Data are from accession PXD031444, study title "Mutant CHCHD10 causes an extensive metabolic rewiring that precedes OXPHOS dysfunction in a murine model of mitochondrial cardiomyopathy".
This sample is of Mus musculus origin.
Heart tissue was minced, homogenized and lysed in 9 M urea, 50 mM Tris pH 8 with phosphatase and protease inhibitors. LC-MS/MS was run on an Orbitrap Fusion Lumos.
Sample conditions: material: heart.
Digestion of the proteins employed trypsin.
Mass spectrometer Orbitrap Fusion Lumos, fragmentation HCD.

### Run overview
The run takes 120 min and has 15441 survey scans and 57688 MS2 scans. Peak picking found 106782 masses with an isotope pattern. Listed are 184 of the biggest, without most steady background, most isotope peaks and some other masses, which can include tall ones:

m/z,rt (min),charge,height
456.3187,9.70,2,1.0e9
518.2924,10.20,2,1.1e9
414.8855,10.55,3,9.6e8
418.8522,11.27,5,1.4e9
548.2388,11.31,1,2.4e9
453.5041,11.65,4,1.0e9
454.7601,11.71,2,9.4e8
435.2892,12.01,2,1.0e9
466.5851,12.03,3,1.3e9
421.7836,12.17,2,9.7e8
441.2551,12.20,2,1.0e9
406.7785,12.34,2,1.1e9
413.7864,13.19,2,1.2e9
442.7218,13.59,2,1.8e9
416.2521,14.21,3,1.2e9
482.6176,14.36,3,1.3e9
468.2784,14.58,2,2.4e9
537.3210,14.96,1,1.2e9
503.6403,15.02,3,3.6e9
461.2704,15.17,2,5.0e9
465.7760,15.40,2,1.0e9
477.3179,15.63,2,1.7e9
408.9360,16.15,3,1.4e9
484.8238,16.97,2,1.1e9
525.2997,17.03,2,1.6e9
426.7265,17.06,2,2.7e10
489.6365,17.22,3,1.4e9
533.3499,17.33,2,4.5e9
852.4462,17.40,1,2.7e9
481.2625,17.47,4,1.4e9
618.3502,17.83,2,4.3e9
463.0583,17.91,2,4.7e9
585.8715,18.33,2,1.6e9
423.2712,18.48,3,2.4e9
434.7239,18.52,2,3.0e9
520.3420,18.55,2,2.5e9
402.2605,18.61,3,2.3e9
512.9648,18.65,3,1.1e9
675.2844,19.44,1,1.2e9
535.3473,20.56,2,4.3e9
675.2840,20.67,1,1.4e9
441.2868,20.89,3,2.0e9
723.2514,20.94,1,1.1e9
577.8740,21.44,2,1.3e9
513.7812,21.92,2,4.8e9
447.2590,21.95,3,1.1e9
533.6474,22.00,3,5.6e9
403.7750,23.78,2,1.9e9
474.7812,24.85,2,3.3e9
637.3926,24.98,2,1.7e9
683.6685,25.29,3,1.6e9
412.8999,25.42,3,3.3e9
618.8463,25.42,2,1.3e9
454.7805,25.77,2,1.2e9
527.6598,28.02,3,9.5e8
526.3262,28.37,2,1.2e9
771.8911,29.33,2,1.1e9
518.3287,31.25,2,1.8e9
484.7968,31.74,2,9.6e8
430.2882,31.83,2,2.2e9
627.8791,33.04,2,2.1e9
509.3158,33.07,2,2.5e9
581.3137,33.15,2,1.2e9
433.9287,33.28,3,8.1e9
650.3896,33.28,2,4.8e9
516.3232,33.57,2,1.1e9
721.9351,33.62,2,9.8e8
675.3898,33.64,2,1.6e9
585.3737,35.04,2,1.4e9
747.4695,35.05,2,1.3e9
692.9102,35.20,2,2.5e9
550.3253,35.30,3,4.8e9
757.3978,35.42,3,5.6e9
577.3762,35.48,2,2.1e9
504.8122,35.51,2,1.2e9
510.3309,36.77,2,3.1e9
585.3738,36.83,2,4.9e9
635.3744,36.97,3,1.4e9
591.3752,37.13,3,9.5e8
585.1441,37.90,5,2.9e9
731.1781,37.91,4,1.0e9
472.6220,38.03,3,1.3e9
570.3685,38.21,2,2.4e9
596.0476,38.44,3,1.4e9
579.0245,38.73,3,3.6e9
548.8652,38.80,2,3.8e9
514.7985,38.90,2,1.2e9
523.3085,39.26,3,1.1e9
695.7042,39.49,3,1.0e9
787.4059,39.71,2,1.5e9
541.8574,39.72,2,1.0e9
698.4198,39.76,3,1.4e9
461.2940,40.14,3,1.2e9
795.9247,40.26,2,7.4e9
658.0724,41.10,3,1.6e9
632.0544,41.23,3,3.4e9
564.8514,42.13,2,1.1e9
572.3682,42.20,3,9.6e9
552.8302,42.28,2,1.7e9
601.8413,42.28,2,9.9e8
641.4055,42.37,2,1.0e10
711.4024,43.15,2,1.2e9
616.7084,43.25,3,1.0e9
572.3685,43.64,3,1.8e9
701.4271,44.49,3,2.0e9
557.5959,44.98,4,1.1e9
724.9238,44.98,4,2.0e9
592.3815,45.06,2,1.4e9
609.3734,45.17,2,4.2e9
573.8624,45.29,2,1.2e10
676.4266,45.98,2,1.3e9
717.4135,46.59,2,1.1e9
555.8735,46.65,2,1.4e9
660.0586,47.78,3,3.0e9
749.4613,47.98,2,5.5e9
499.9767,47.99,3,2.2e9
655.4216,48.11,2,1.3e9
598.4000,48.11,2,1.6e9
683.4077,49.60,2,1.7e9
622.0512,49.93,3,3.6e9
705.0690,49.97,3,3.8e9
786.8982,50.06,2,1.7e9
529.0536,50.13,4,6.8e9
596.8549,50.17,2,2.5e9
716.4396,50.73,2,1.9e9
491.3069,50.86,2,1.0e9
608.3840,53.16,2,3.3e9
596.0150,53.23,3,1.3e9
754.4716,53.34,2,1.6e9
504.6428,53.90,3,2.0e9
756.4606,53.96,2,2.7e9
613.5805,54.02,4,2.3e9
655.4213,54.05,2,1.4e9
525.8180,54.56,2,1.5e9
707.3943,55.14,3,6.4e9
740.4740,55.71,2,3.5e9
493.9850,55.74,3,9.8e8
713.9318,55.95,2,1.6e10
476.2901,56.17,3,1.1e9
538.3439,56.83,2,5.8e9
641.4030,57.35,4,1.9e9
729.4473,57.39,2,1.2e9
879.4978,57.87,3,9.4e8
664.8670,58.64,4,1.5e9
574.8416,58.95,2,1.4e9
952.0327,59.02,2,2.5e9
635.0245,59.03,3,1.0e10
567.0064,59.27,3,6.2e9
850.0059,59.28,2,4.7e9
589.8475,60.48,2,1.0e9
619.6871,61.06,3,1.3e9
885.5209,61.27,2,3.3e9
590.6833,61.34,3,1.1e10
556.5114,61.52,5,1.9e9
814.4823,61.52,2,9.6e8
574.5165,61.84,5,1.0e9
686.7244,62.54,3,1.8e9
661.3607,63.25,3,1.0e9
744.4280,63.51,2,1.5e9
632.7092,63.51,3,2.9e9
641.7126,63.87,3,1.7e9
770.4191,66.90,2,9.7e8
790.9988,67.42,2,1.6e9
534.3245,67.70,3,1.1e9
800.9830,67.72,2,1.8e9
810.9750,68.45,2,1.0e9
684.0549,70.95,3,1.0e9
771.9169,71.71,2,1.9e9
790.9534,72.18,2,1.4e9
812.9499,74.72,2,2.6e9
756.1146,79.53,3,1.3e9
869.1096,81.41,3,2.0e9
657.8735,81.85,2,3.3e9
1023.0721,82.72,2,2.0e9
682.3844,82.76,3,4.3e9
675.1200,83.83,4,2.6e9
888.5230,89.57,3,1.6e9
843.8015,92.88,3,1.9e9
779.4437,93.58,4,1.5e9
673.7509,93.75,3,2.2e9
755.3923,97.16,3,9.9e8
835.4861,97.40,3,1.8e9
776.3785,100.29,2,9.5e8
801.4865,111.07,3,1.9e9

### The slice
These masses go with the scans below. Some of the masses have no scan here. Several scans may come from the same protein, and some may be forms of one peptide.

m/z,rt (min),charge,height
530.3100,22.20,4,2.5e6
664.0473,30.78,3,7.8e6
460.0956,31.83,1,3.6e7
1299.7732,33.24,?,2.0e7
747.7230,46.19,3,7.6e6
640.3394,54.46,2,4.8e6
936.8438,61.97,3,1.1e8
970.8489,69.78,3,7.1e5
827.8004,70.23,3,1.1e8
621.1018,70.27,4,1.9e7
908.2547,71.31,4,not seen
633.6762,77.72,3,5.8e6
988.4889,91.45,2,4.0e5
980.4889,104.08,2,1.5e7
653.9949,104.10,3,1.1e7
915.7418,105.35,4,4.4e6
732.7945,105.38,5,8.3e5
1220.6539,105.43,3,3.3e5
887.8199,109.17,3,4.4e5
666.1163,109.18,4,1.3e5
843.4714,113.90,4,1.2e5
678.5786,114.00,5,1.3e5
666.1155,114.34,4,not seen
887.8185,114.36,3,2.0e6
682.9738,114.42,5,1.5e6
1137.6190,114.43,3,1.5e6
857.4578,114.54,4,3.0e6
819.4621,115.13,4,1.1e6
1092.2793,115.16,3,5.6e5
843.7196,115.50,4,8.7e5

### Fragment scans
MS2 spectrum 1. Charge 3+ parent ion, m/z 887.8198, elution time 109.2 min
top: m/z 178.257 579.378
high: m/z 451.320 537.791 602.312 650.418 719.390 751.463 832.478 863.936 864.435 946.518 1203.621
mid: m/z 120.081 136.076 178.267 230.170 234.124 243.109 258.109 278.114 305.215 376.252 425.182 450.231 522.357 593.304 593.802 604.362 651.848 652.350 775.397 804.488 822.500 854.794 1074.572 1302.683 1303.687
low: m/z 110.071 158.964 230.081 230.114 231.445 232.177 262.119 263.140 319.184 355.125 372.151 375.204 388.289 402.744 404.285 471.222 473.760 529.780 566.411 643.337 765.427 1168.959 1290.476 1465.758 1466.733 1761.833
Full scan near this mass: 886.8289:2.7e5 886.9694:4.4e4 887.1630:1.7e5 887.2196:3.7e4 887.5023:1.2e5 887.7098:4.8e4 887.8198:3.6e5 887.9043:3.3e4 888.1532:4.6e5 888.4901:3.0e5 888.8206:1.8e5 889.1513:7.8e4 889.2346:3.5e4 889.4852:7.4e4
Ions assigned:
imm(F): 120.08
imm(Y): 136.08
internal-TAG: 230.11
internal-NF-28: 234.12
internal-NQ: 243.11
internal-QE: 258.11
internal-NF: 262.12
internal-VY: 263.14
internal-YN: 278.11
intact tag: 305.22
internal-NQE: 372.15
internal-NFL: 375.20
b1: 376.25
y6-18^2+: 402.74
internal-YNF: 425.18
y1: 451.32
internal-DINQ: 471.22
b5^2+: 473.76
y2: 522.36
b6^2+: 537.79
y3: 579.38
b7-18^2+: 593.30
b7-17^2+: 593.80
b7^2+: 602.31
b2: 604.36
b8-17^2+: 643.34
y4: 650.42
b8^2+: 651.85
b8^2+ 13C: 652.35
b3: 719.39
y5: 751.46
y6-18: 804.49
y6: 822.50
b4: 832.48
b11^2+: 863.94
b11^2+ 13C: 864.44
b5: 946.52
b6: 1074.57
b7: 1203.62
b8: 1302.68
b8 13C: 1303.69
b9: 1465.76
Proposed peptide: [TMTpro]-AK[Succinyl]DINQEVYNFLATAGAK[TMTpro]
Est. probability: 0.90

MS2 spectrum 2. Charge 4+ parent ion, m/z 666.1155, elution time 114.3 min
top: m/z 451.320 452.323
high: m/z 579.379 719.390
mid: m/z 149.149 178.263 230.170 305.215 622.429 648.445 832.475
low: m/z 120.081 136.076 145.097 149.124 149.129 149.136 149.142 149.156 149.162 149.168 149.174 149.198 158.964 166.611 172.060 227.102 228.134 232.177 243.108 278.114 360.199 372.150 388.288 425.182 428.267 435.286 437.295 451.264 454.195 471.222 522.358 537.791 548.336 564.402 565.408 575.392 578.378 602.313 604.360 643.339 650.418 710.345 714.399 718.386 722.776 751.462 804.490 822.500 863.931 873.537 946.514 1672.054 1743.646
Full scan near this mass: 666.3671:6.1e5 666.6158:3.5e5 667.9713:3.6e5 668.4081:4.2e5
The same neutral mass as scan 1, at another charge, but 5 min later. Recurring here: that scan's b7^2+, b11^2+, y1, y2, y3, y4, y5 and y6.
Ions assigned:
imm(F): 120.08
imm(Y): 136.08
internal-IN: 228.13
internal-NQ: 243.11
internal-YN: 278.11
intact tag: 305.22
b3^2+: 360.20
internal-NQE: 372.15
internal-YNF: 425.18
y1: 451.32
internal-DINQ: 471.22
y2: 522.36
b6^2+: 537.79
y3: 579.38
b7^2+: 602.31
b2: 604.36
b8-17^2+: 643.34
y4: 650.42
b3: 719.39
y5: 751.46
y6-18: 804.49
y6: 822.50
b4: 832.48
b11^2+: 863.93
b5: 946.51
Proposed peptide: [TMTpro]-AK[Succinyl]DINQEVYNFLATAGAK[TMTpro]
Est. probability: 0.90

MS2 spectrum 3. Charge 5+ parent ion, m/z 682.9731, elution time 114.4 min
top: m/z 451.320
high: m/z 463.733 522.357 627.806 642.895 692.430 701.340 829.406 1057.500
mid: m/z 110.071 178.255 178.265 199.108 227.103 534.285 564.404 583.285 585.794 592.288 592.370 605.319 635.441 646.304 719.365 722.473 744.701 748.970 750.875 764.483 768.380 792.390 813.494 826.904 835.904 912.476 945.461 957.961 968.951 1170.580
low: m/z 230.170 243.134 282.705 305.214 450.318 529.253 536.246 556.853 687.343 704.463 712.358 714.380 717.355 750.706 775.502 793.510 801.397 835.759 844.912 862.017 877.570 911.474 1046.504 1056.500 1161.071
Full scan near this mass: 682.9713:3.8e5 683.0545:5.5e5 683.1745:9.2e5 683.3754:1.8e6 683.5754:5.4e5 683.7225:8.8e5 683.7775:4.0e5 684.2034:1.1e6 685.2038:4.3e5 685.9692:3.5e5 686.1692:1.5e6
Ions assigned: none made
Proposed peptide: unknown

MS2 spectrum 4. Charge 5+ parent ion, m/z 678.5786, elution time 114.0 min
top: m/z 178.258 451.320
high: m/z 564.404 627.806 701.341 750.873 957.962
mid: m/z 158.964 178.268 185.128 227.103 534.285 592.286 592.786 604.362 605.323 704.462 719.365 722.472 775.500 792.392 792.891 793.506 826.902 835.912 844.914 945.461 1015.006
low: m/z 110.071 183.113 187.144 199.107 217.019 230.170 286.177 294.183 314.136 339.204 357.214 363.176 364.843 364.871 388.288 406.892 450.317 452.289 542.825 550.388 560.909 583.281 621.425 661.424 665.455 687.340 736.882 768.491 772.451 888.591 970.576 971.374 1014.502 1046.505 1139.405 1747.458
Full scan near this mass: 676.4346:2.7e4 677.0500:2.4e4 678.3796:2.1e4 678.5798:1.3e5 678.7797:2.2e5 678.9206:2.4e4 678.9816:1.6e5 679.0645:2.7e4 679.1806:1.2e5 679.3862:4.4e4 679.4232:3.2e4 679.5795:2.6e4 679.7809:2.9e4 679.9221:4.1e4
Ions assigned:
imm(H): 110.07
internal-AL: 185.13
internal-PE-28: 199.11
internal-PE: 227.10
internal-TAL: 286.18
internal-SPE: 314.14
internal-TALA: 357.21
y1: 451.32
b2: 534.29
y2: 564.40
b8-18^2+: 583.28
b8^2+: 592.29
b8^2+ 13C: 592.79
b3: 605.32
b9^2+: 627.81
y3: 665.46
b10^2+: 701.34
y4-18: 704.46
b4: 719.37
y4: 722.47
b11^2+: 750.87
y5-18: 775.50
b12-18^2+: 792.39
b12-17^2+: 792.89
y5: 793.51
b13-18^2+: 835.91
b13^2+: 844.91
y6-18: 888.59
b6: 945.46
b15^2+: 957.96
b16^2+: 1014.50
b16^2+ 13C: 1015.01
b7: 1046.51
Proposed peptide: [TMTpro]-NDANPETHAFVTSPEIVTALAIAGTLK[TMTpro]
Est. probability: 0.99

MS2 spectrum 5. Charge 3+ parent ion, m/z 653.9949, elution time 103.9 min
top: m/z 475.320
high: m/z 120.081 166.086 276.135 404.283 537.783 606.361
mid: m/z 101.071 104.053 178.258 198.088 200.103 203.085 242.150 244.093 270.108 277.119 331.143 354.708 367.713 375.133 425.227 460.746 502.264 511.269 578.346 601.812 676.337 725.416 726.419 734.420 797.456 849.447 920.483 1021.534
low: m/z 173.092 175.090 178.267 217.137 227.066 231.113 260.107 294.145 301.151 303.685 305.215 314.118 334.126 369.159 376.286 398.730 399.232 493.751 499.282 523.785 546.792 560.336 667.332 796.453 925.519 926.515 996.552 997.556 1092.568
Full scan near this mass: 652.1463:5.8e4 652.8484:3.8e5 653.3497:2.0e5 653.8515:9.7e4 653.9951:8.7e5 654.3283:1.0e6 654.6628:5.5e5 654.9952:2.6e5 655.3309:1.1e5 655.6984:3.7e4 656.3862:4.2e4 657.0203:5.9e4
Ions assigned:
imm(Q): 101.07
imm(M): 104.05
imm(F): 120.08
y1: 166.09
internal-AT: 173.09
internal-AM-28: 175.09
internal-AQ: 200.10
internal-AM: 203.09
internal-LQ: 242.15
internal-QD: 244.09
internal-MQ: 260.11
y2-18: 276.14
y2-17: 277.12
y2: 294.15
internal-TAQ: 301.15
intact tag: 305.22
internal-AMQ: 331.14
internal-MAM: 334.13
internal-MQD: 375.13
a1: 376.29
b1: 404.28
b2: 475.32
b3: 606.36
b4: 734.42
b5: 849.45
b6: 920.48
b7: 1021.53
b8: 1092.57
Proposed peptide: [TMTpro]-VAMQDATAQMAMLQF
Est. probability: 0.99

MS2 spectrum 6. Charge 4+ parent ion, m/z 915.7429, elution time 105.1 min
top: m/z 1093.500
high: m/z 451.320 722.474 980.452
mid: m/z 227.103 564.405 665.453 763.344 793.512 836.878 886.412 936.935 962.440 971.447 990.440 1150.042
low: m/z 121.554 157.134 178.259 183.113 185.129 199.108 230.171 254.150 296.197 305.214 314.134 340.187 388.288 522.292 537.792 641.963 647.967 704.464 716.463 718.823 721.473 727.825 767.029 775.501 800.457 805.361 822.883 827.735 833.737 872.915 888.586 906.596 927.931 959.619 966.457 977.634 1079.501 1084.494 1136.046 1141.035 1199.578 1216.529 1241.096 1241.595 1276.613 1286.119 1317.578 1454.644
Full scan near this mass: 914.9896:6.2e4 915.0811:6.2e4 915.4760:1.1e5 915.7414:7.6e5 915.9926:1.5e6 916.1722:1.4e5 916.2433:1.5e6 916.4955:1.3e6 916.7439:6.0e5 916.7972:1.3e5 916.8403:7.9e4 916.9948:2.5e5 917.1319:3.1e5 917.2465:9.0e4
Against scan 4, the neutral mass is about 271.09 Da heavier. Recurring here: scan 4's y1, y2, y3, y4 and y5. Shifted by that mass, divided by the ion's charge: that scan's b2 to 805.36 (b7 here), b4 to 990.44 (b9 here), b6 to 1216.53 (b11 here), b7 to 1317.58 (b12 here), b8^2+ to 727.83 (b13^2+ here).
Ions assigned:
internal-AL-28: 157.13
internal-AL: 185.13
internal-PE-28: 199.11
internal-PE: 227.10
intact tag: 305.21
internal-SPE: 314.13
internal-PEI: 340.19
y1: 451.32
y2: 564.41
y3: 665.45
y4-18: 704.46
b13-18^2+: 718.82
y4: 722.47
b13^2+: 727.83
b14^2+: 763.34
b21^3+: 767.03
y5-18: 775.50
y5: 793.51
b7: 805.36
b23^3+: 833.74
b15^2+: 836.88
b16^2+: 886.41
y6-18: 888.59
y6: 906.60
b17-18^2+: 927.93
b17^2+: 936.94
y7-18: 959.62
a9: 962.44
b18-18^2+: 971.45
y7: 977.63
b18^2+: 980.45
b9: 990.44
b20-18^2+: 1084.49
b20^2+: 1093.50
b21-18^2+: 1141.04
b21^2+: 1150.04
b22^2+: 1199.58
b11: 1216.53
b23-18^2+: 1241.10
b23-17^2+: 1241.60
b24-18^2+: 1276.61
b12: 1317.58
b13: 1454.64
Proposed peptide: NFTGRNDANPETHAFVTSPEIVTALAIAGTLK[TMTpro]
Est. probability: 0.99

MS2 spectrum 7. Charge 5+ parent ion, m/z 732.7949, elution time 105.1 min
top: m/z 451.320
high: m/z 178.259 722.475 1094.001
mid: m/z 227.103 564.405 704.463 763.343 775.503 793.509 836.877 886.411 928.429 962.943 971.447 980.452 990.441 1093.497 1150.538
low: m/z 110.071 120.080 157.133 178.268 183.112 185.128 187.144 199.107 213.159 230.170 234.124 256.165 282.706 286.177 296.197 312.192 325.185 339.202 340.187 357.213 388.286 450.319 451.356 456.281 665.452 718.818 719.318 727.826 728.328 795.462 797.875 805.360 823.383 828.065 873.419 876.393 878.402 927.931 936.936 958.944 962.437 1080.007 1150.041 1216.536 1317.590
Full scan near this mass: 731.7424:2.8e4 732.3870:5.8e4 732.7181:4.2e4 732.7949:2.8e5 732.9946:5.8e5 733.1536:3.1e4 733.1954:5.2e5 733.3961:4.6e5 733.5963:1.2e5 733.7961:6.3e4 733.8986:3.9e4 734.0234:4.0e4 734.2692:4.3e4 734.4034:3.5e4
The same neutral mass as scan 6, in a different charge state and at about the same time. Shared peaks include that scan's b18^2+, b20^2+, b21^2+, y1, y2, y3, y4 and y5.
Ions assigned:
imm(H): 110.07
imm(F): 120.08
internal-AL-28: 157.13
internal-AL: 185.13
internal-PE-28: 199.11
internal-IV: 213.16
internal-PE: 227.10
a2: 234.12
internal-ALA: 256.17
y2^2+: 282.71
internal-TAL: 286.18
internal-PEI: 340.19
internal-TALA: 357.21
y1: 451.32
y2: 564.41
y3: 665.45
y4-18: 704.46
b13-18^2+: 718.82
b13-17^2+: 719.32
y4: 722.48
b13^2+: 727.83
b13^2+ 13C: 728.33
b14^2+: 763.34
y5-18: 775.50
y5: 793.51
b7: 805.36
b15^2+: 836.88
b8: 876.39
b16^2+: 886.41
b17-18^2+: 927.93
b17-17^2+: 928.43
b17^2+: 936.94
b18-18^2+: 971.45
b18^2+: 980.45
b9: 990.44
b20^2+: 1093.50
b20^2+ 13C: 1094.00
b21^2+: 1150.04
b21^2+ 13C: 1150.54
b11: 1216.54
b12: 1317.59
Proposed peptide: NFTGRNDANPETHAFVTSPEIVTALAIAGTLK[TMTpro]
Est. probability: 0.99

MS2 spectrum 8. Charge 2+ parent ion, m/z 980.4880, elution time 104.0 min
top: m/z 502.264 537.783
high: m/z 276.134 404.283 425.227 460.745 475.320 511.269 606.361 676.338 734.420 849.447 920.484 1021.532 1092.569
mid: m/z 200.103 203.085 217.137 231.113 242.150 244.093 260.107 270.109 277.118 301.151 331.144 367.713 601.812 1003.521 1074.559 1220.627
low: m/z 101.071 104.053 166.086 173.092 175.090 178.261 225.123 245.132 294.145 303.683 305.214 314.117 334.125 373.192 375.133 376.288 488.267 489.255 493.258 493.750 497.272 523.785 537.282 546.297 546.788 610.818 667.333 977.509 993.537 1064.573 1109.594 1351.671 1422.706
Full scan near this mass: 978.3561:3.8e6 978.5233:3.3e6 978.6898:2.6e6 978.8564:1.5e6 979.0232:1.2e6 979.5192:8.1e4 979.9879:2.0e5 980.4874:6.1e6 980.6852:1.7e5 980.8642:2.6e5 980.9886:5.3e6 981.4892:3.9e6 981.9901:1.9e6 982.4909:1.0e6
Same neutral mass as scan 5, at another charge and at about the same time. Shared peaks include that scan's b3, b4, b5, b6, b7, b8, y1 and y2.
Ions assigned:
imm(Q): 101.07
imm(M): 104.05
y1: 166.09
y2-18: 276.13
y2-17: 277.12
y2: 294.15
internal-TAQ: 301.15
intact tag: 305.21
internal-AMQ: 331.14
internal-MAM: 334.13
internal-MLQ: 373.19
internal-MQD: 375.13
a1: 376.29
b1: 404.28
b2: 475.32
b3: 606.36
b4: 734.42
b5: 849.45
b6: 920.48
a7: 993.54
b7-18: 1003.52
b7: 1021.53
a8: 1064.57
b8-18: 1074.56
b8: 1092.57
b9: 1220.63
b10: 1351.67
b11: 1422.71
Proposed peptide: [TMTpro]-VAMQDATAQMAMLQF
Est. probability: 0.99

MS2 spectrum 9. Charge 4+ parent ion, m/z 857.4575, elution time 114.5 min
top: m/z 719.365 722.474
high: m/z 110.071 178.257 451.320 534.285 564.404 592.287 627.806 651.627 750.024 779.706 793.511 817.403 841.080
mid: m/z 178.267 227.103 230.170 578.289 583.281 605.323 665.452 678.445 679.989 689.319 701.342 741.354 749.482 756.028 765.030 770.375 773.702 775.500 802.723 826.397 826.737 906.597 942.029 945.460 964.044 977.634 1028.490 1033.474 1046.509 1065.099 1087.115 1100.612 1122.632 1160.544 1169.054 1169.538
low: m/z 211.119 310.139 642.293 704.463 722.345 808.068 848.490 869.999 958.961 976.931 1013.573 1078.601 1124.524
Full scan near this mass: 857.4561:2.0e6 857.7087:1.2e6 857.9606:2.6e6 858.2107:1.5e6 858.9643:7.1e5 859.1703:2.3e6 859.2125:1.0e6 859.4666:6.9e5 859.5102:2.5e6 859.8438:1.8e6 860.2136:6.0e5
Relative to scan 4, this peptide measures about 37.94 Da heavier. The peaks in common include that scan's b8^2+, b9^2+, b10^2+, y1, y2, y3, y4 and y5. Moved by the same mass, divided by the ion's charge: that scan's b15^2+ to 976.93, b16^2+ to 1033.47.
Ions assigned:
imm(H): 110.07
internal-PE: 227.10
y1: 451.32
b2: 534.29
y2: 564.40
b8-18^2+: 583.28
b8^2+: 592.29
b3: 605.32
b9^2+: 627.81
y3: 665.45
b10^2+: 701.34
y4-18: 704.46
b4: 719.37
y4: 722.47
y5-18: 775.50
y5: 793.51
y14^2+: 870.00
y6: 906.60
b6: 945.46
y16^2+: 964.04
b15^2+: 976.93
y7: 977.63
y17^2+: 1013.57
b7-18: 1028.49
b16^2+: 1033.47
b7: 1046.51
y18-17^2+: 1078.60
y18^2+: 1087.12
y19^2+: 1122.63
b18-18^2+: 1124.52
b19-17^2+: 1160.54
b19^2+: 1169.05
Proposed peptide: [TMTpro]-NDANPETHAFVTSPEIVTALAIAGTLK[TMTpro] plus a calcium ion in place of two protons (+37.947 Da), site not determined
Est. probability: 0.90

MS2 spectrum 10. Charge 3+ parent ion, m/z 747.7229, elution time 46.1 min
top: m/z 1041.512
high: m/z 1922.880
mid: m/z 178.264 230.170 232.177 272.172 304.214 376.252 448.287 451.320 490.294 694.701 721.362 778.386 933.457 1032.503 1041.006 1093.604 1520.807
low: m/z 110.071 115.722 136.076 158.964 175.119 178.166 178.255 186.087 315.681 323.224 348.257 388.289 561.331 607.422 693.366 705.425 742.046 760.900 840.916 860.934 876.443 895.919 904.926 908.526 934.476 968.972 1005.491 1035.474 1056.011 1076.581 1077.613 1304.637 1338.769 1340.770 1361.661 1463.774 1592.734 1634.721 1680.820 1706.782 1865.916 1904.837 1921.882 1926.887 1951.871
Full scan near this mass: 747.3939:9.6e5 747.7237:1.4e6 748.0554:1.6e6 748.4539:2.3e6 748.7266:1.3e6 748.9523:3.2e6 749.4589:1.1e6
Ions assigned:
y2^2+: 304.21
a1: 348.26
b1: 376.25
y1: 451.32
b2: 490.29
b3: 561.33
y2: 607.42
a4: 693.37
y3-17: 705.43
b4: 721.36
parent-17^3+: 742.05
y10^2+: 760.90
b5: 778.39
y11^2+: 840.92
y12^2+: 876.44
b13^2+: 895.92
y4: 908.53
y13^2+: 933.46
b7: 1035.47
y6-17: 1076.58
y6: 1093.60
y9: 1463.77
y10: 1520.81
b12: 1634.72
y11: 1680.82
y13: 1865.92
Proposed peptide: [TMTpro]-ANAC[Carbamidomethyl]GPC[Carbamidomethyl]IGQWDRK[TMTpro]
Est. probability: 0.99

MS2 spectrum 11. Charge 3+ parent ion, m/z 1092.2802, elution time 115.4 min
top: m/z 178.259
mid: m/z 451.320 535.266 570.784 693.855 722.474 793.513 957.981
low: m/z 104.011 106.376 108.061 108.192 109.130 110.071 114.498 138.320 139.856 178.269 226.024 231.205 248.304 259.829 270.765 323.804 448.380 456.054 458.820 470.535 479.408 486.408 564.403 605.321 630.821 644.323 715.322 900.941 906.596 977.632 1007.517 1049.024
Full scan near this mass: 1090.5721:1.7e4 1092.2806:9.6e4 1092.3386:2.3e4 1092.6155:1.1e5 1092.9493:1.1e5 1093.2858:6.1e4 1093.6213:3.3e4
Against scan 4, the neutral mass is about 114.04 Da lighter. Recurring here: that scan's y1, y2, y4 and y5. Moved by the same mass, divided by the ion's charge: that scan's b4 to 605.32 (b3 here), b8^2+ to 535.27 (b7^2+ here), b9^2+ to 570.78 (b8^2+ here), b10^2+ to 644.32 (b9^2+ here), b11^2+ to 693.86 (b10^2+ here).
Ions assigned:
imm(H): 110.07
y1: 451.32
b7^2+: 535.27
y2: 564.40
b8^2+: 570.78
b3: 605.32
b9^2+: 644.32
b10^2+: 693.86
y4: 722.47
y5: 793.51
b14^2+: 900.94
y6: 906.60
y7: 977.63
b17-17^2+: 1049.02
Proposed peptide: [TMTpro]-DANPETHAFVTSPEIVTALAIAGTLK[TMTpro]
Est. probability: 0.90

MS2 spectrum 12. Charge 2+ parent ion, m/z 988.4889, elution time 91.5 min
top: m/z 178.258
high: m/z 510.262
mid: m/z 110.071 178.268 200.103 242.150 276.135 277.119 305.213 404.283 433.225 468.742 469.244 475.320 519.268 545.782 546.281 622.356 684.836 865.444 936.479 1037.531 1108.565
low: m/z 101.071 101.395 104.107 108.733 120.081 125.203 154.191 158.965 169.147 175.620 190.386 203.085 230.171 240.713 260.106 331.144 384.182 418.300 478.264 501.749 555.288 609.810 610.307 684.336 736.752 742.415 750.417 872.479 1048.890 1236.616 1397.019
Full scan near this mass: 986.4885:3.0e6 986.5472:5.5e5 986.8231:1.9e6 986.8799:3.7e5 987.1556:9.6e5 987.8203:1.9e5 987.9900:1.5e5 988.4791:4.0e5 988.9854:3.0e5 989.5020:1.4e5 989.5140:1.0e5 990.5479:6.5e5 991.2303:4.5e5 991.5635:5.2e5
Relative to scan 5, the neutral mass is about 16.00 Da heavier. Shared peaks include scan 5's b1 and b2. Moved by the same mass: scan 5's b3 to 622.36, b4 to 750.42, b5 to 865.44, b6 to 936.48, b7 to 1037.53.
Ions assigned:
imm(Q): 101.07
imm(F): 120.08
y2-18: 276.14
y2-17: 277.12
intact tag: 305.21
internal-AQM: 331.14
b1: 404.28
b2: 475.32
b3: 622.36
b4: 750.42
b5: 865.44
b6-64: 872.48
b6: 936.48
b7: 1037.53
b8: 1108.57
b9: 1236.62
Proposed peptide: [TMTpro]-VAM[Oxidation]QDATAQMAMLQF
Est. probability: 0.99

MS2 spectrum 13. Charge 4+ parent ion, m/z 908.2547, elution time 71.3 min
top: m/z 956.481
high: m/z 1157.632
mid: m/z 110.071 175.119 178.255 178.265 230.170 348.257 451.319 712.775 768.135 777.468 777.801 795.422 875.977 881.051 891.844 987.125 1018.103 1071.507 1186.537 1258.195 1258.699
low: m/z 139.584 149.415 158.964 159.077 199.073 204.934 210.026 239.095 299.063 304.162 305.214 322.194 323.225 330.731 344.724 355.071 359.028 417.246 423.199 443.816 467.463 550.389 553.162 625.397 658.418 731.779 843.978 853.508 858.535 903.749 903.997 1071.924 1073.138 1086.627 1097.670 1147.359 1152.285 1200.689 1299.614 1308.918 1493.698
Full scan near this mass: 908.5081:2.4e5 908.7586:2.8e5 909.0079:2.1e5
Ions assigned:
imm(H): 110.07
y1: 175.12
y2: 304.16
intact tag: 305.21
b3^2+: 344.72
y3: 417.25
internal-GHLD: 423.20
b11^3+: 625.40
b12^3+: 658.42
b13^3+: 712.78
b14^3+: 731.78
b15^3+: 777.47
b15^3+ 13C: 777.80
b17^3+: 853.51
b10^2+: 881.05
b18^3+: 891.84
parent-17^4+: 903.75
parent-17^4+ 13C: 904.00
y8: 956.48
b12^2+: 987.13
y9: 1071.51
y10: 1186.54
y11: 1299.61
y13: 1493.70
Proposed peptide: [TMTpro]-LNRPLTLSEK[TMTpro]IVYGHLDDPANQEIER with an M+1 precursor
Est. probability: 0.99

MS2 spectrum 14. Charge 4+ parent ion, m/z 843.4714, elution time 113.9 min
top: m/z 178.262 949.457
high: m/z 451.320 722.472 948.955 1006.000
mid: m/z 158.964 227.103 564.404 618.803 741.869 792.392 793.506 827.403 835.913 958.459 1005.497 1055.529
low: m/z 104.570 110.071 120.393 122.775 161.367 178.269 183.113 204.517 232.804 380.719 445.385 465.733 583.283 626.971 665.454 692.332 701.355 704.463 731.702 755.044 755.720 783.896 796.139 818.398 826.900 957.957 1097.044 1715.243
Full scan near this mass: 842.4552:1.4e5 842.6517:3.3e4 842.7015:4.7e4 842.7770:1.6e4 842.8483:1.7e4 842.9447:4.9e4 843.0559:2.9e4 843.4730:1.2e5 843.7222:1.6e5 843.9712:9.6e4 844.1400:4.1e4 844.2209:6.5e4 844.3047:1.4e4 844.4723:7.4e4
Compared with scan 4, the neutral mass is about 18.00 Da lighter. The peaks in common include scan 4's y1, y2, y3, y4 and y5. Shifted by that mass, divided by the ion's charge: that scan's b4 to 701.36, b8^2+ to 583.28, b9^2+ to 618.80, b10^2+ to 692.33, b11^2+ to 741.87.
Ions assigned:
imm(H): 110.07
internal-PE: 227.10
y1: 451.32
y2: 564.40
b8^2+: 583.28
b9^2+: 618.80
y3: 665.45
b10^2+: 692.33
b4: 701.36
y4-18: 704.46
y4: 722.47
b11^2+: 741.87
b12^2+: 792.39
y5: 793.51
b13-18^2+: 826.90
b13-17^2+: 827.40
b13^2+: 835.91
b15^2+: 948.96
b15^2+ 13C: 949.46
b16^2+: 1005.50
b18-17^2+: 1097.04
Proposed peptide: [TMTpro]-ND[Dehydrated]ANPETHAFVTSPEIVTALAIAGTLK[TMTpro]
Est. probability: 0.75
Alternative assignments: [TMTpro]-NDANPET[Dehydrated]HAFVTSPEIVTALAIAGTLK[TMTpro] (confidence 0.05)
These differ only in where the modification sits.

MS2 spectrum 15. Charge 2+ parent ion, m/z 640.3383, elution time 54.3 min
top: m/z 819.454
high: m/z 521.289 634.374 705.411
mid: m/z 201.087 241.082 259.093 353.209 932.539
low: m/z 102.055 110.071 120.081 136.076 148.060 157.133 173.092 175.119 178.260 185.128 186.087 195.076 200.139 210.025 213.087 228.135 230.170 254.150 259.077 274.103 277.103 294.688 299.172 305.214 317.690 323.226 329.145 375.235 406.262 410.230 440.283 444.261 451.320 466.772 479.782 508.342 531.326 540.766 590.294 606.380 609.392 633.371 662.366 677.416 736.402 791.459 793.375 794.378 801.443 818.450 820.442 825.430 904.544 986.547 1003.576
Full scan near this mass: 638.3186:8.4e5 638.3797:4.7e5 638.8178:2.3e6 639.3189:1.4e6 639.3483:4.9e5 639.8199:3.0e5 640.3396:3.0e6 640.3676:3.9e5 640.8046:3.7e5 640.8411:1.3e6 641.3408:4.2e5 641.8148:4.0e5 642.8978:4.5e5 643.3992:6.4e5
Ions assigned:
imm(E): 102.06
y1: 148.06
internal-IA-28: 157.13
internal-AE-28: 173.09
internal-IA: 185.13
internal-AN: 186.09
internal-NL-28: 200.14
internal-AE: 201.09
internal-NL: 228.14
y2-18: 259.09
y2: 277.10
internal-IAN: 299.17
intact tag: 305.21
b1: 406.26
b2: 521.29
a3: 606.38
b3: 634.37
a4: 677.42
b4: 705.41
a5: 791.46
b5-18: 801.44
b5: 819.45
a6: 904.54
b6: 932.54
b7-17: 986.55
b7: 1003.58
Proposed peptide: [TMTpro]-TDIANLAEE
Est. probability: 0.99

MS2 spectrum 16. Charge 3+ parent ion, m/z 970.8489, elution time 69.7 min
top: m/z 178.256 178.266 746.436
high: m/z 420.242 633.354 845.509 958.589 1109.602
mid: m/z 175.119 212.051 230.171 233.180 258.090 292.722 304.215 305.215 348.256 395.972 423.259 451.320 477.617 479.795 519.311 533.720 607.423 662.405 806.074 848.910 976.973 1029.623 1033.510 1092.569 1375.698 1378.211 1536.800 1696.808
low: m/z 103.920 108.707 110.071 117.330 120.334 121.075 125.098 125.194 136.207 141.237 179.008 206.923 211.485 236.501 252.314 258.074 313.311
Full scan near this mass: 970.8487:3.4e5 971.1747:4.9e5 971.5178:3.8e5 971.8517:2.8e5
Against scan 10, the neutral mass is about 669.38 Da heavier. Recurring here: scan 10's y1, y2 and y2^2+.
Ions assigned:
internal-PC[Carbamidomethyl]: 258.09
y2^2+: 304.22
intact tag: 305.22
b1: 420.24
y1: 451.32
b2: 519.31
y2: 607.42
b4: 633.35
b5: 746.44
b6: 845.51
y11^2+: 848.91
b7: 958.59
y14^2+: 976.97
b8: 1029.62
y15^2+: 1033.51
y6-17: 1092.57
y6: 1109.60
y10: 1536.80
y11: 1696.81
Proposed peptide: [TMTpro]-DVGGIVLANAC[Carbamidomethyl]GPC[Carbamidomethyl]IGQW[Oxidation]DRK[TMTpro]
Est. probability: 0.70

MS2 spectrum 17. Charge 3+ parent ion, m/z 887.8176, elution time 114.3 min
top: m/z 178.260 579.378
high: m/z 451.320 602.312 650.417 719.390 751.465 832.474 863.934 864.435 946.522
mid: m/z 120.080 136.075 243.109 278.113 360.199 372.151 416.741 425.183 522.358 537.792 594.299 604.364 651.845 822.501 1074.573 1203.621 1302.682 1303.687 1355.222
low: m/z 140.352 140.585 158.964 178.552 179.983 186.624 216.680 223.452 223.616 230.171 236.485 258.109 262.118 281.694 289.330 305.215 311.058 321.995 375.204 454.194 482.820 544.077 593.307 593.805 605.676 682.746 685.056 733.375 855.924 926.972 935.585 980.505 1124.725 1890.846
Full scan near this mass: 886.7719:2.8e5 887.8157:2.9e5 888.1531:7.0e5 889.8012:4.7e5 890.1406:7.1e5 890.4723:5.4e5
Same neutral mass as scan 2, at another charge and at about the same time. The peaks in common include that scan's b7^2+, b11^2+, y1, y2, y3, y4, y5 and y6.
Ions assigned:
imm(F): 120.08
imm(Y): 136.08
internal-NQ: 243.11
internal-QE: 258.11
internal-NF: 262.12
internal-YN: 278.11
intact tag: 305.22
b3^2+: 360.20
internal-NQE: 372.15
internal-NFL: 375.20
b4^2+: 416.74
internal-YNF: 425.18
y1: 451.32
y2: 522.36
b6^2+: 537.79
y3: 579.38
b7-18^2+: 593.31
b7-17^2+: 593.81
b7^2+: 602.31
b2: 604.36
y4: 650.42
b8^2+: 651.85
b3: 719.39
b9^2+: 733.38
y5: 751.47
y6: 822.50
b4: 832.47
b11^2+: 863.93
b11^2+ 13C: 864.44
y7: 935.59
b5: 946.52
b6: 1074.57
b7: 1203.62
b8: 1302.68
b8 13C: 1303.69
Proposed peptide: [TMTpro]-AK[Succinyl]DINQEVYNFLATAGAK[TMTpro]
Est. probability: 0.90

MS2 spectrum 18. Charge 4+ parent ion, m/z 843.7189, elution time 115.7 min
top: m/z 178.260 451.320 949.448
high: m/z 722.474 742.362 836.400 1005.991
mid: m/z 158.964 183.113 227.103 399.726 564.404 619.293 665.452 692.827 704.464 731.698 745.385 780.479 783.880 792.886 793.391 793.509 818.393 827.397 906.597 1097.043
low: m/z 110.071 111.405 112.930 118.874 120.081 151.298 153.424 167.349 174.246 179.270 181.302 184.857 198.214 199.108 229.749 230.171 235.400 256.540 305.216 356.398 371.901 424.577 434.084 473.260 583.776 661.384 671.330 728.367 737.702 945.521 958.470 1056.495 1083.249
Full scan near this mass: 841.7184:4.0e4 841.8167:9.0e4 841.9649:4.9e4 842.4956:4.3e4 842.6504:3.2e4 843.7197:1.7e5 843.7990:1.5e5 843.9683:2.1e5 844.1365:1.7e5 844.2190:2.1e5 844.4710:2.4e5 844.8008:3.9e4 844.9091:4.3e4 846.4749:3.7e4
Ions assigned:
imm(H): 110.07
imm(F): 120.08
internal-PE-28: 199.11
internal-PE: 227.10
intact tag: 305.22
y1: 451.32
y2: 564.40
b8^2+: 583.78
b9^2+: 619.29
y3: 665.45
b10^2+: 692.83
y4-18: 704.46
y4: 722.47
b11^2+: 742.36
b12-18^2+: 783.88
b12^2+: 792.89
b12^2+ 13C: 793.39
y5: 793.51
b13-18^2+: 827.40
b13^2+: 836.40
y6: 906.60
b15^2+: 949.45
b16^2+: 1005.99
b18-18^2+: 1097.04
Proposed peptide: [TMTpro]-NDAN[Ammonia-loss]PETHAFVTSPEIVTALAIAGTLK[TMTpro]
Est. probability: 0.40
Alternative assignments: [TMTpro]-N[Ammonia-loss]DANPETHAFVTSPEIVTALAIAGTLK[TMTpro] (confidence 0.30)
These differ only in where the modification sits.

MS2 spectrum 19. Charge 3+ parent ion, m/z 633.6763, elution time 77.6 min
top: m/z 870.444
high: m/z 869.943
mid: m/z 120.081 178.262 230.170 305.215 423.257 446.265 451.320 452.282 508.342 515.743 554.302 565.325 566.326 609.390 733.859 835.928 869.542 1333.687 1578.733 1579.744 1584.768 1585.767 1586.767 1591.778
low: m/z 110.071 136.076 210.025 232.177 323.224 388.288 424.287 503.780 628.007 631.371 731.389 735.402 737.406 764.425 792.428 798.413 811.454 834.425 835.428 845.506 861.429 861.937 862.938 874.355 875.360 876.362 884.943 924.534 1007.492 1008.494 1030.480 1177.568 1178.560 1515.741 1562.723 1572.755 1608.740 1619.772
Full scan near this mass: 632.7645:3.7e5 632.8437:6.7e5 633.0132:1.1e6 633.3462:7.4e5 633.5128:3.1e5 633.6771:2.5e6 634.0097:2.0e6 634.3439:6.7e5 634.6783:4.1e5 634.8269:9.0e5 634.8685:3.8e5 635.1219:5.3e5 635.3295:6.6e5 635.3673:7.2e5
Ions assigned:
imm(F): 120.08
intact tag: 305.22
a1: 424.29
y1: 451.32
b1: 452.28
y6^2+: 503.78
y2: 508.34
y7^2+: 554.30
b2: 566.33
y3: 609.39
parent-17^3+: 628.01
a4: 764.43
b4: 792.43
y5: 869.54
b6: 1030.48
y9: 1333.69
Proposed peptide: [TMTpro]-FNPETDFLTGK[TMTpro] plus a sodium ion in place of a proton (+21.982 Da), site not determined
Est. probability: 0.90

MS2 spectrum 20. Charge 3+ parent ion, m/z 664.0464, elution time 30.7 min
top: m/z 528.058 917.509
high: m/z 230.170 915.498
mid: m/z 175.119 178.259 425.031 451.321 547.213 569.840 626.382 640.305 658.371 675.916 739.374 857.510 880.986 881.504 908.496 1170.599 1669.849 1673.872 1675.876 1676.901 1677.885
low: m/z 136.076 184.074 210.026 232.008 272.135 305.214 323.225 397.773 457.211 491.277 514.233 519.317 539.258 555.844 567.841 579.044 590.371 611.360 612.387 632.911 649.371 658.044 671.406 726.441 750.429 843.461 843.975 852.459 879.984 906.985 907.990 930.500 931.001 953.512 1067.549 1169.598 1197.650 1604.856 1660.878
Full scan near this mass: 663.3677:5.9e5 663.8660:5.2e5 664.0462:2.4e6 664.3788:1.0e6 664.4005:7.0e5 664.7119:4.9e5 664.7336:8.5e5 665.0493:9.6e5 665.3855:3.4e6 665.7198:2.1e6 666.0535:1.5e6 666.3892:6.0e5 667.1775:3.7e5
Ions assigned:
imm(Y): 136.08
y1: 175.12
y2-17: 272.14
intact tag: 305.21
b2: 491.28
b4^2+: 519.32
y4: 539.26
b5^2+: 569.84
b6^2+: 626.38
y5: 640.31
parent-18^3+: 658.04
parent-17^3+: 658.37
b7^2+: 675.92
b8^2+: 726.44
y6: 739.37
y10^2+: 750.43
y7: 852.46
y8: 953.51
y9: 1067.55
Proposed peptide: [TMTpro]-GEK[TMTpro]NTIVTSYNR
Est. probability: 0.99

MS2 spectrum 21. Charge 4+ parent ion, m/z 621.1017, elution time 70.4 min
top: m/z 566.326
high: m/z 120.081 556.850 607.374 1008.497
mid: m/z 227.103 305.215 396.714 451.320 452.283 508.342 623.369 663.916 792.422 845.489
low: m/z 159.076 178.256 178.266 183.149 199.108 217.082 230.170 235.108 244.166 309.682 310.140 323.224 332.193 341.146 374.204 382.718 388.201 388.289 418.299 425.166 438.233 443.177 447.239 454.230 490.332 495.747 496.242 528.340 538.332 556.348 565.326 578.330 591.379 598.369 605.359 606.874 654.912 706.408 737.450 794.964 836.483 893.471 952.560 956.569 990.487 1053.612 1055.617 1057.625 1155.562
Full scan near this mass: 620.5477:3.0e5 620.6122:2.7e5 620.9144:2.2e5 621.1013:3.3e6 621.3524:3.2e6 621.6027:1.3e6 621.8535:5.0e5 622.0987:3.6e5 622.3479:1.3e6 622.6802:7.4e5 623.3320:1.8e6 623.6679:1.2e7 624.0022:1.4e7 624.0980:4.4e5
Against scan 19, the neutral mass is about 582.37 Da heavier. The peaks in common include that scan's b1, b2, b4, y1 and y2. Moved by the same mass, divided by the ion's charge: scan 19's y6^2+ to 794.96 (y9^2+ here), y7^2+ to 845.49 (y10^2+ here).
Ions assigned:
imm(F): 120.08
internal-TG: 159.08
internal-PE-28: 199.11
internal-TD: 217.08
internal-PE: 227.10
intact tag: 305.22
internal-NPE: 341.15
internal-PETD: 443.18
y1: 451.32
b1: 452.28
y2-18: 490.33
y2: 508.34
y4^2+: 528.34
a2: 538.33
y5^2+: 556.85
b2: 566.33
internal-TGK[TMTpro]: 591.38
y6-18^2+: 598.37
y3-18: 605.36
y6^2+: 607.37
y3: 623.37
y7-18^2+: 654.91
y7^2+: 663.92
internal-TGK[TMTpro]D: 706.41
y8^2+: 737.45
b4: 792.42
y9^2+: 794.96
y10-18^2+: 836.48
y10^2+: 845.49
b5: 893.47
b6-18: 990.49
b6: 1008.50
b7: 1155.56
Proposed peptide: [TMTpro]-FNPETDFLTGK[TMTpro]DGK[TMTpro]
Est. probability: 0.99

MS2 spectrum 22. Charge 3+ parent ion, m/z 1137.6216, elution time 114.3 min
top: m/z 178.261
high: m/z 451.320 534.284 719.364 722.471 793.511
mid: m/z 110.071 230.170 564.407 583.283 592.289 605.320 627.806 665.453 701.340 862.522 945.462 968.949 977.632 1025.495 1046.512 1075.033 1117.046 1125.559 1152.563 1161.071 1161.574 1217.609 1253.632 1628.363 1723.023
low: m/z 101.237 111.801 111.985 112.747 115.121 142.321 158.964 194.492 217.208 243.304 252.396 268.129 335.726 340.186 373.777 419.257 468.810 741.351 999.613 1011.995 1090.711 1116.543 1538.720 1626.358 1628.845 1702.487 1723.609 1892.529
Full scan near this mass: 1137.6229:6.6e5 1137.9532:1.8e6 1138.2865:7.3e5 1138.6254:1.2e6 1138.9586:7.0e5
Relative to scan 4, the neutral mass is about 21.99 Da heavier. Shared peaks include scan 4's b8^2+, b9^2+, b10^2+, y1, y2, y3, y4 and y5. Shifted by that mass, divided by the ion's charge: scan 4's b15^2+ to 968.95, b16^2+ to 1025.50.
Ions assigned:
imm(H): 110.07
b1: 419.26
y1: 451.32
b2: 534.28
y2: 564.41
b8-18^2+: 583.28
b8^2+: 592.29
b3: 605.32
b9^2+: 627.81
y3: 665.45
b10^2+: 701.34
b4: 719.36
y4: 722.47
y5: 793.51
b6: 945.46
b15^2+: 968.95
y7: 977.63
b16^2+: 1025.50
b7: 1046.51
b17^2+: 1075.03
y8: 1090.71
b18-18^2+: 1116.54
b18-17^2+: 1117.05
b18^2+: 1125.56
b19-17^2+: 1152.56
b19^2+: 1161.07
b19^2+ 13C: 1161.57
b20^2+: 1217.61
y14: 1723.02
Proposed peptide: [TMTpro]-NDANPETHAFVTSPEIVTALAIAGTLK[TMTpro] plus a sodium ion in place of a proton (+21.982 Da), site not determined
Est. probability: 0.90

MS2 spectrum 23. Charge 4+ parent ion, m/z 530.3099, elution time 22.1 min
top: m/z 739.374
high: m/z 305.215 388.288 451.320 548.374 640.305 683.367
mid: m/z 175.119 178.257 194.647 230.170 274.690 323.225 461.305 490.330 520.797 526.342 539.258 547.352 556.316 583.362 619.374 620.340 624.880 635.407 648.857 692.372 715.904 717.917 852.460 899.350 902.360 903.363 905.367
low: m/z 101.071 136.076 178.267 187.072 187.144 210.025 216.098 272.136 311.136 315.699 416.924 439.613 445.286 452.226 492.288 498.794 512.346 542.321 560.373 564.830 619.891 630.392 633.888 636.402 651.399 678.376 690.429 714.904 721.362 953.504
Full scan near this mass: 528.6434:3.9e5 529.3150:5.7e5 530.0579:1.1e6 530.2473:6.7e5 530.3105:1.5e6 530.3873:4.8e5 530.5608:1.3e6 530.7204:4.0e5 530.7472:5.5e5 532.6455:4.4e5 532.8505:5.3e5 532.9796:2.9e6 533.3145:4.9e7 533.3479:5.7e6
Relative to scan 20, this peptide measures about 128.09 Da heavier. Recurring here: that scan's y1, y4, y5, y6, y7 and y8. Moved by the same mass, divided by the ion's charge: that scan's b2 to 619.37 (b3 here), b4^2+ to 583.36 (b5^2+ here), b5^2+ to 633.89 (b6^2+ here), b6^2+ to 690.43 (b7^2+ here).
Ions assigned:
imm(Y): 136.08
y1: 175.12
y2-17: 272.14
intact tag: 305.22
y3: 452.23
b2: 490.33
b4^2+: 526.34
y4: 539.26
b5^2+: 583.36
b3: 619.37
b6-18^2+: 624.88
b6^2+: 633.89
y5: 640.31
b7^2+: 690.43
y6-18: 721.36
y6: 739.37
y7: 852.46
y8: 953.50
Proposed peptide: K[TMTpro]GEK[TMTpro]NTIVTSYNR
Est. probability: 0.85
Alternative assignments: [TMTpro]-KGEK[TMTpro]NTIVTSYNR (confidence 0.15)
These differ only in where the modification sits.

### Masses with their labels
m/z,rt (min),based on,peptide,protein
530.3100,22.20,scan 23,K[TMTpro]GEK[TMTpro]NTIVTSYNR (site uncertain),Aco2
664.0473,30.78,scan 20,[TMTpro]-GEK[TMTpro]NTIVTSYNR,Aco2
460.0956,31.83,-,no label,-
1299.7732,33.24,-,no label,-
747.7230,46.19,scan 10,[TMTpro]-ANAC[Carbamidomethyl]GPC[Carbamidomethyl]IGQWDRK[TMTpro],Aco2
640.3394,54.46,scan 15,[TMTpro]-TDIANLAEE,Aco2
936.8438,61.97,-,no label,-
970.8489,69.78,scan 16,[TMTpro]-DVGGIVLANAC[Carbamidomethyl]GPC[Carbamidomethyl]IGQW[Oxidation]DRK[TMTpro] (uncertain),"Aco2, if the peptide is right"
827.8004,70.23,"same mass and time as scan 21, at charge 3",[TMTpro]-FNPETDFLTGK[TMTpro]DGK[TMTpro],Aco2
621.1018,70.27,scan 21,[TMTpro]-FNPETDFLTGK[TMTpro]DGK[TMTpro],Aco2
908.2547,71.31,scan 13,[TMTpro]-LNRPLTLSEK[TMTpro]IVYGHLDDPANQEIER with an M+1 precursor,Aco2
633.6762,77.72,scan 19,"[TMTpro]-FNPETDFLTGK[TMTpro] and a sodium ion in place of a proton (+21.982 Da), position not fixed by the fragments",Aco2
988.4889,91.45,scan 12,[TMTpro]-VAM[Oxidation]QDATAQMAMLQF,Aco2
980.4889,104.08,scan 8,[TMTpro]-VAMQDATAQMAMLQF,Aco2
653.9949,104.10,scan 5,[TMTpro]-VAMQDATAQMAMLQF,Aco2
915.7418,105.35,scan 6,NFTGRNDANPETHAFVTSPEIVTALAIAGTLK[TMTpro],Aco2
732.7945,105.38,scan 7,NFTGRNDANPETHAFVTSPEIVTALAIAGTLK[TMTpro],Aco2
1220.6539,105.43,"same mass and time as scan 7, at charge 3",NFTGRNDANPETHAFVTSPEIVTALAIAGTLK[TMTpro],Aco2
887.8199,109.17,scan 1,[TMTpro]-AK[Succinyl]DINQEVYNFLATAGAK[TMTpro],Aco2
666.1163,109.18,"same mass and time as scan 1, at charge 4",[TMTpro]-AK[Succinyl]DINQEVYNFLATAGAK[TMTpro],Aco2
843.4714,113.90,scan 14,[TMTpro]-ND[Dehydrated]ANPETHAFVTSPEIVTALAIAGTLK[TMTpro] (uncertain),"Aco2, if the peptide is right"
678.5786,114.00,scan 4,[TMTpro]-NDANPETHAFVTSPEIVTALAIAGTLK[TMTpro],Aco2
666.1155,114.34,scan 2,[TMTpro]-AK[Succinyl]DINQEVYNFLATAGAK[TMTpro],Aco2
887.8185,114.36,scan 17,[TMTpro]-AK[Succinyl]DINQEVYNFLATAGAK[TMTpro],Aco2
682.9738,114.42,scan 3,no label,-
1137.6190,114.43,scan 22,"[TMTpro]-NDANPETHAFVTSPEIVTALAIAGTLK[TMTpro] and a sodium ion in place of a proton (+21.982 Da), position not fixed by the fragments",Aco2
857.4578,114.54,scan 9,"[TMTpro]-NDANPETHAFVTSPEIVTALAIAGTLK[TMTpro] plus a calcium ion in place of two protons (+37.947 Da), site not determined",Aco2
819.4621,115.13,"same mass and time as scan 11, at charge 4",[TMTpro]-DANPETHAFVTSPEIVTALAIAGTLK[TMTpro],Aco2
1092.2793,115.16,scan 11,[TMTpro]-DANPETHAFVTSPEIVTALAIAGTLK[TMTpro],Aco2
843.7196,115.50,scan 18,[TMTpro]-NDAN[Ammonia-loss]PETHAFVTSPEIVTALAIAGTLK[TMTpro] (only a guess),"Aco2, if the peptide is right"

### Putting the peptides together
- Scans 1, 2, 4, 5, 6, 7, 8, 9, 10, 11, 12, 13, 15, 17, 19, 20, 21, 22 and 23: 12 peptides of Aconitate hydratase, mitochondrial (Aco2, Q99KI0). These scans cover residues 59-84, 96-110, 143-160, 313-321, 445-458 and 462-520 of its 780 residues. Scans 14, 16 and 18 may belong here too.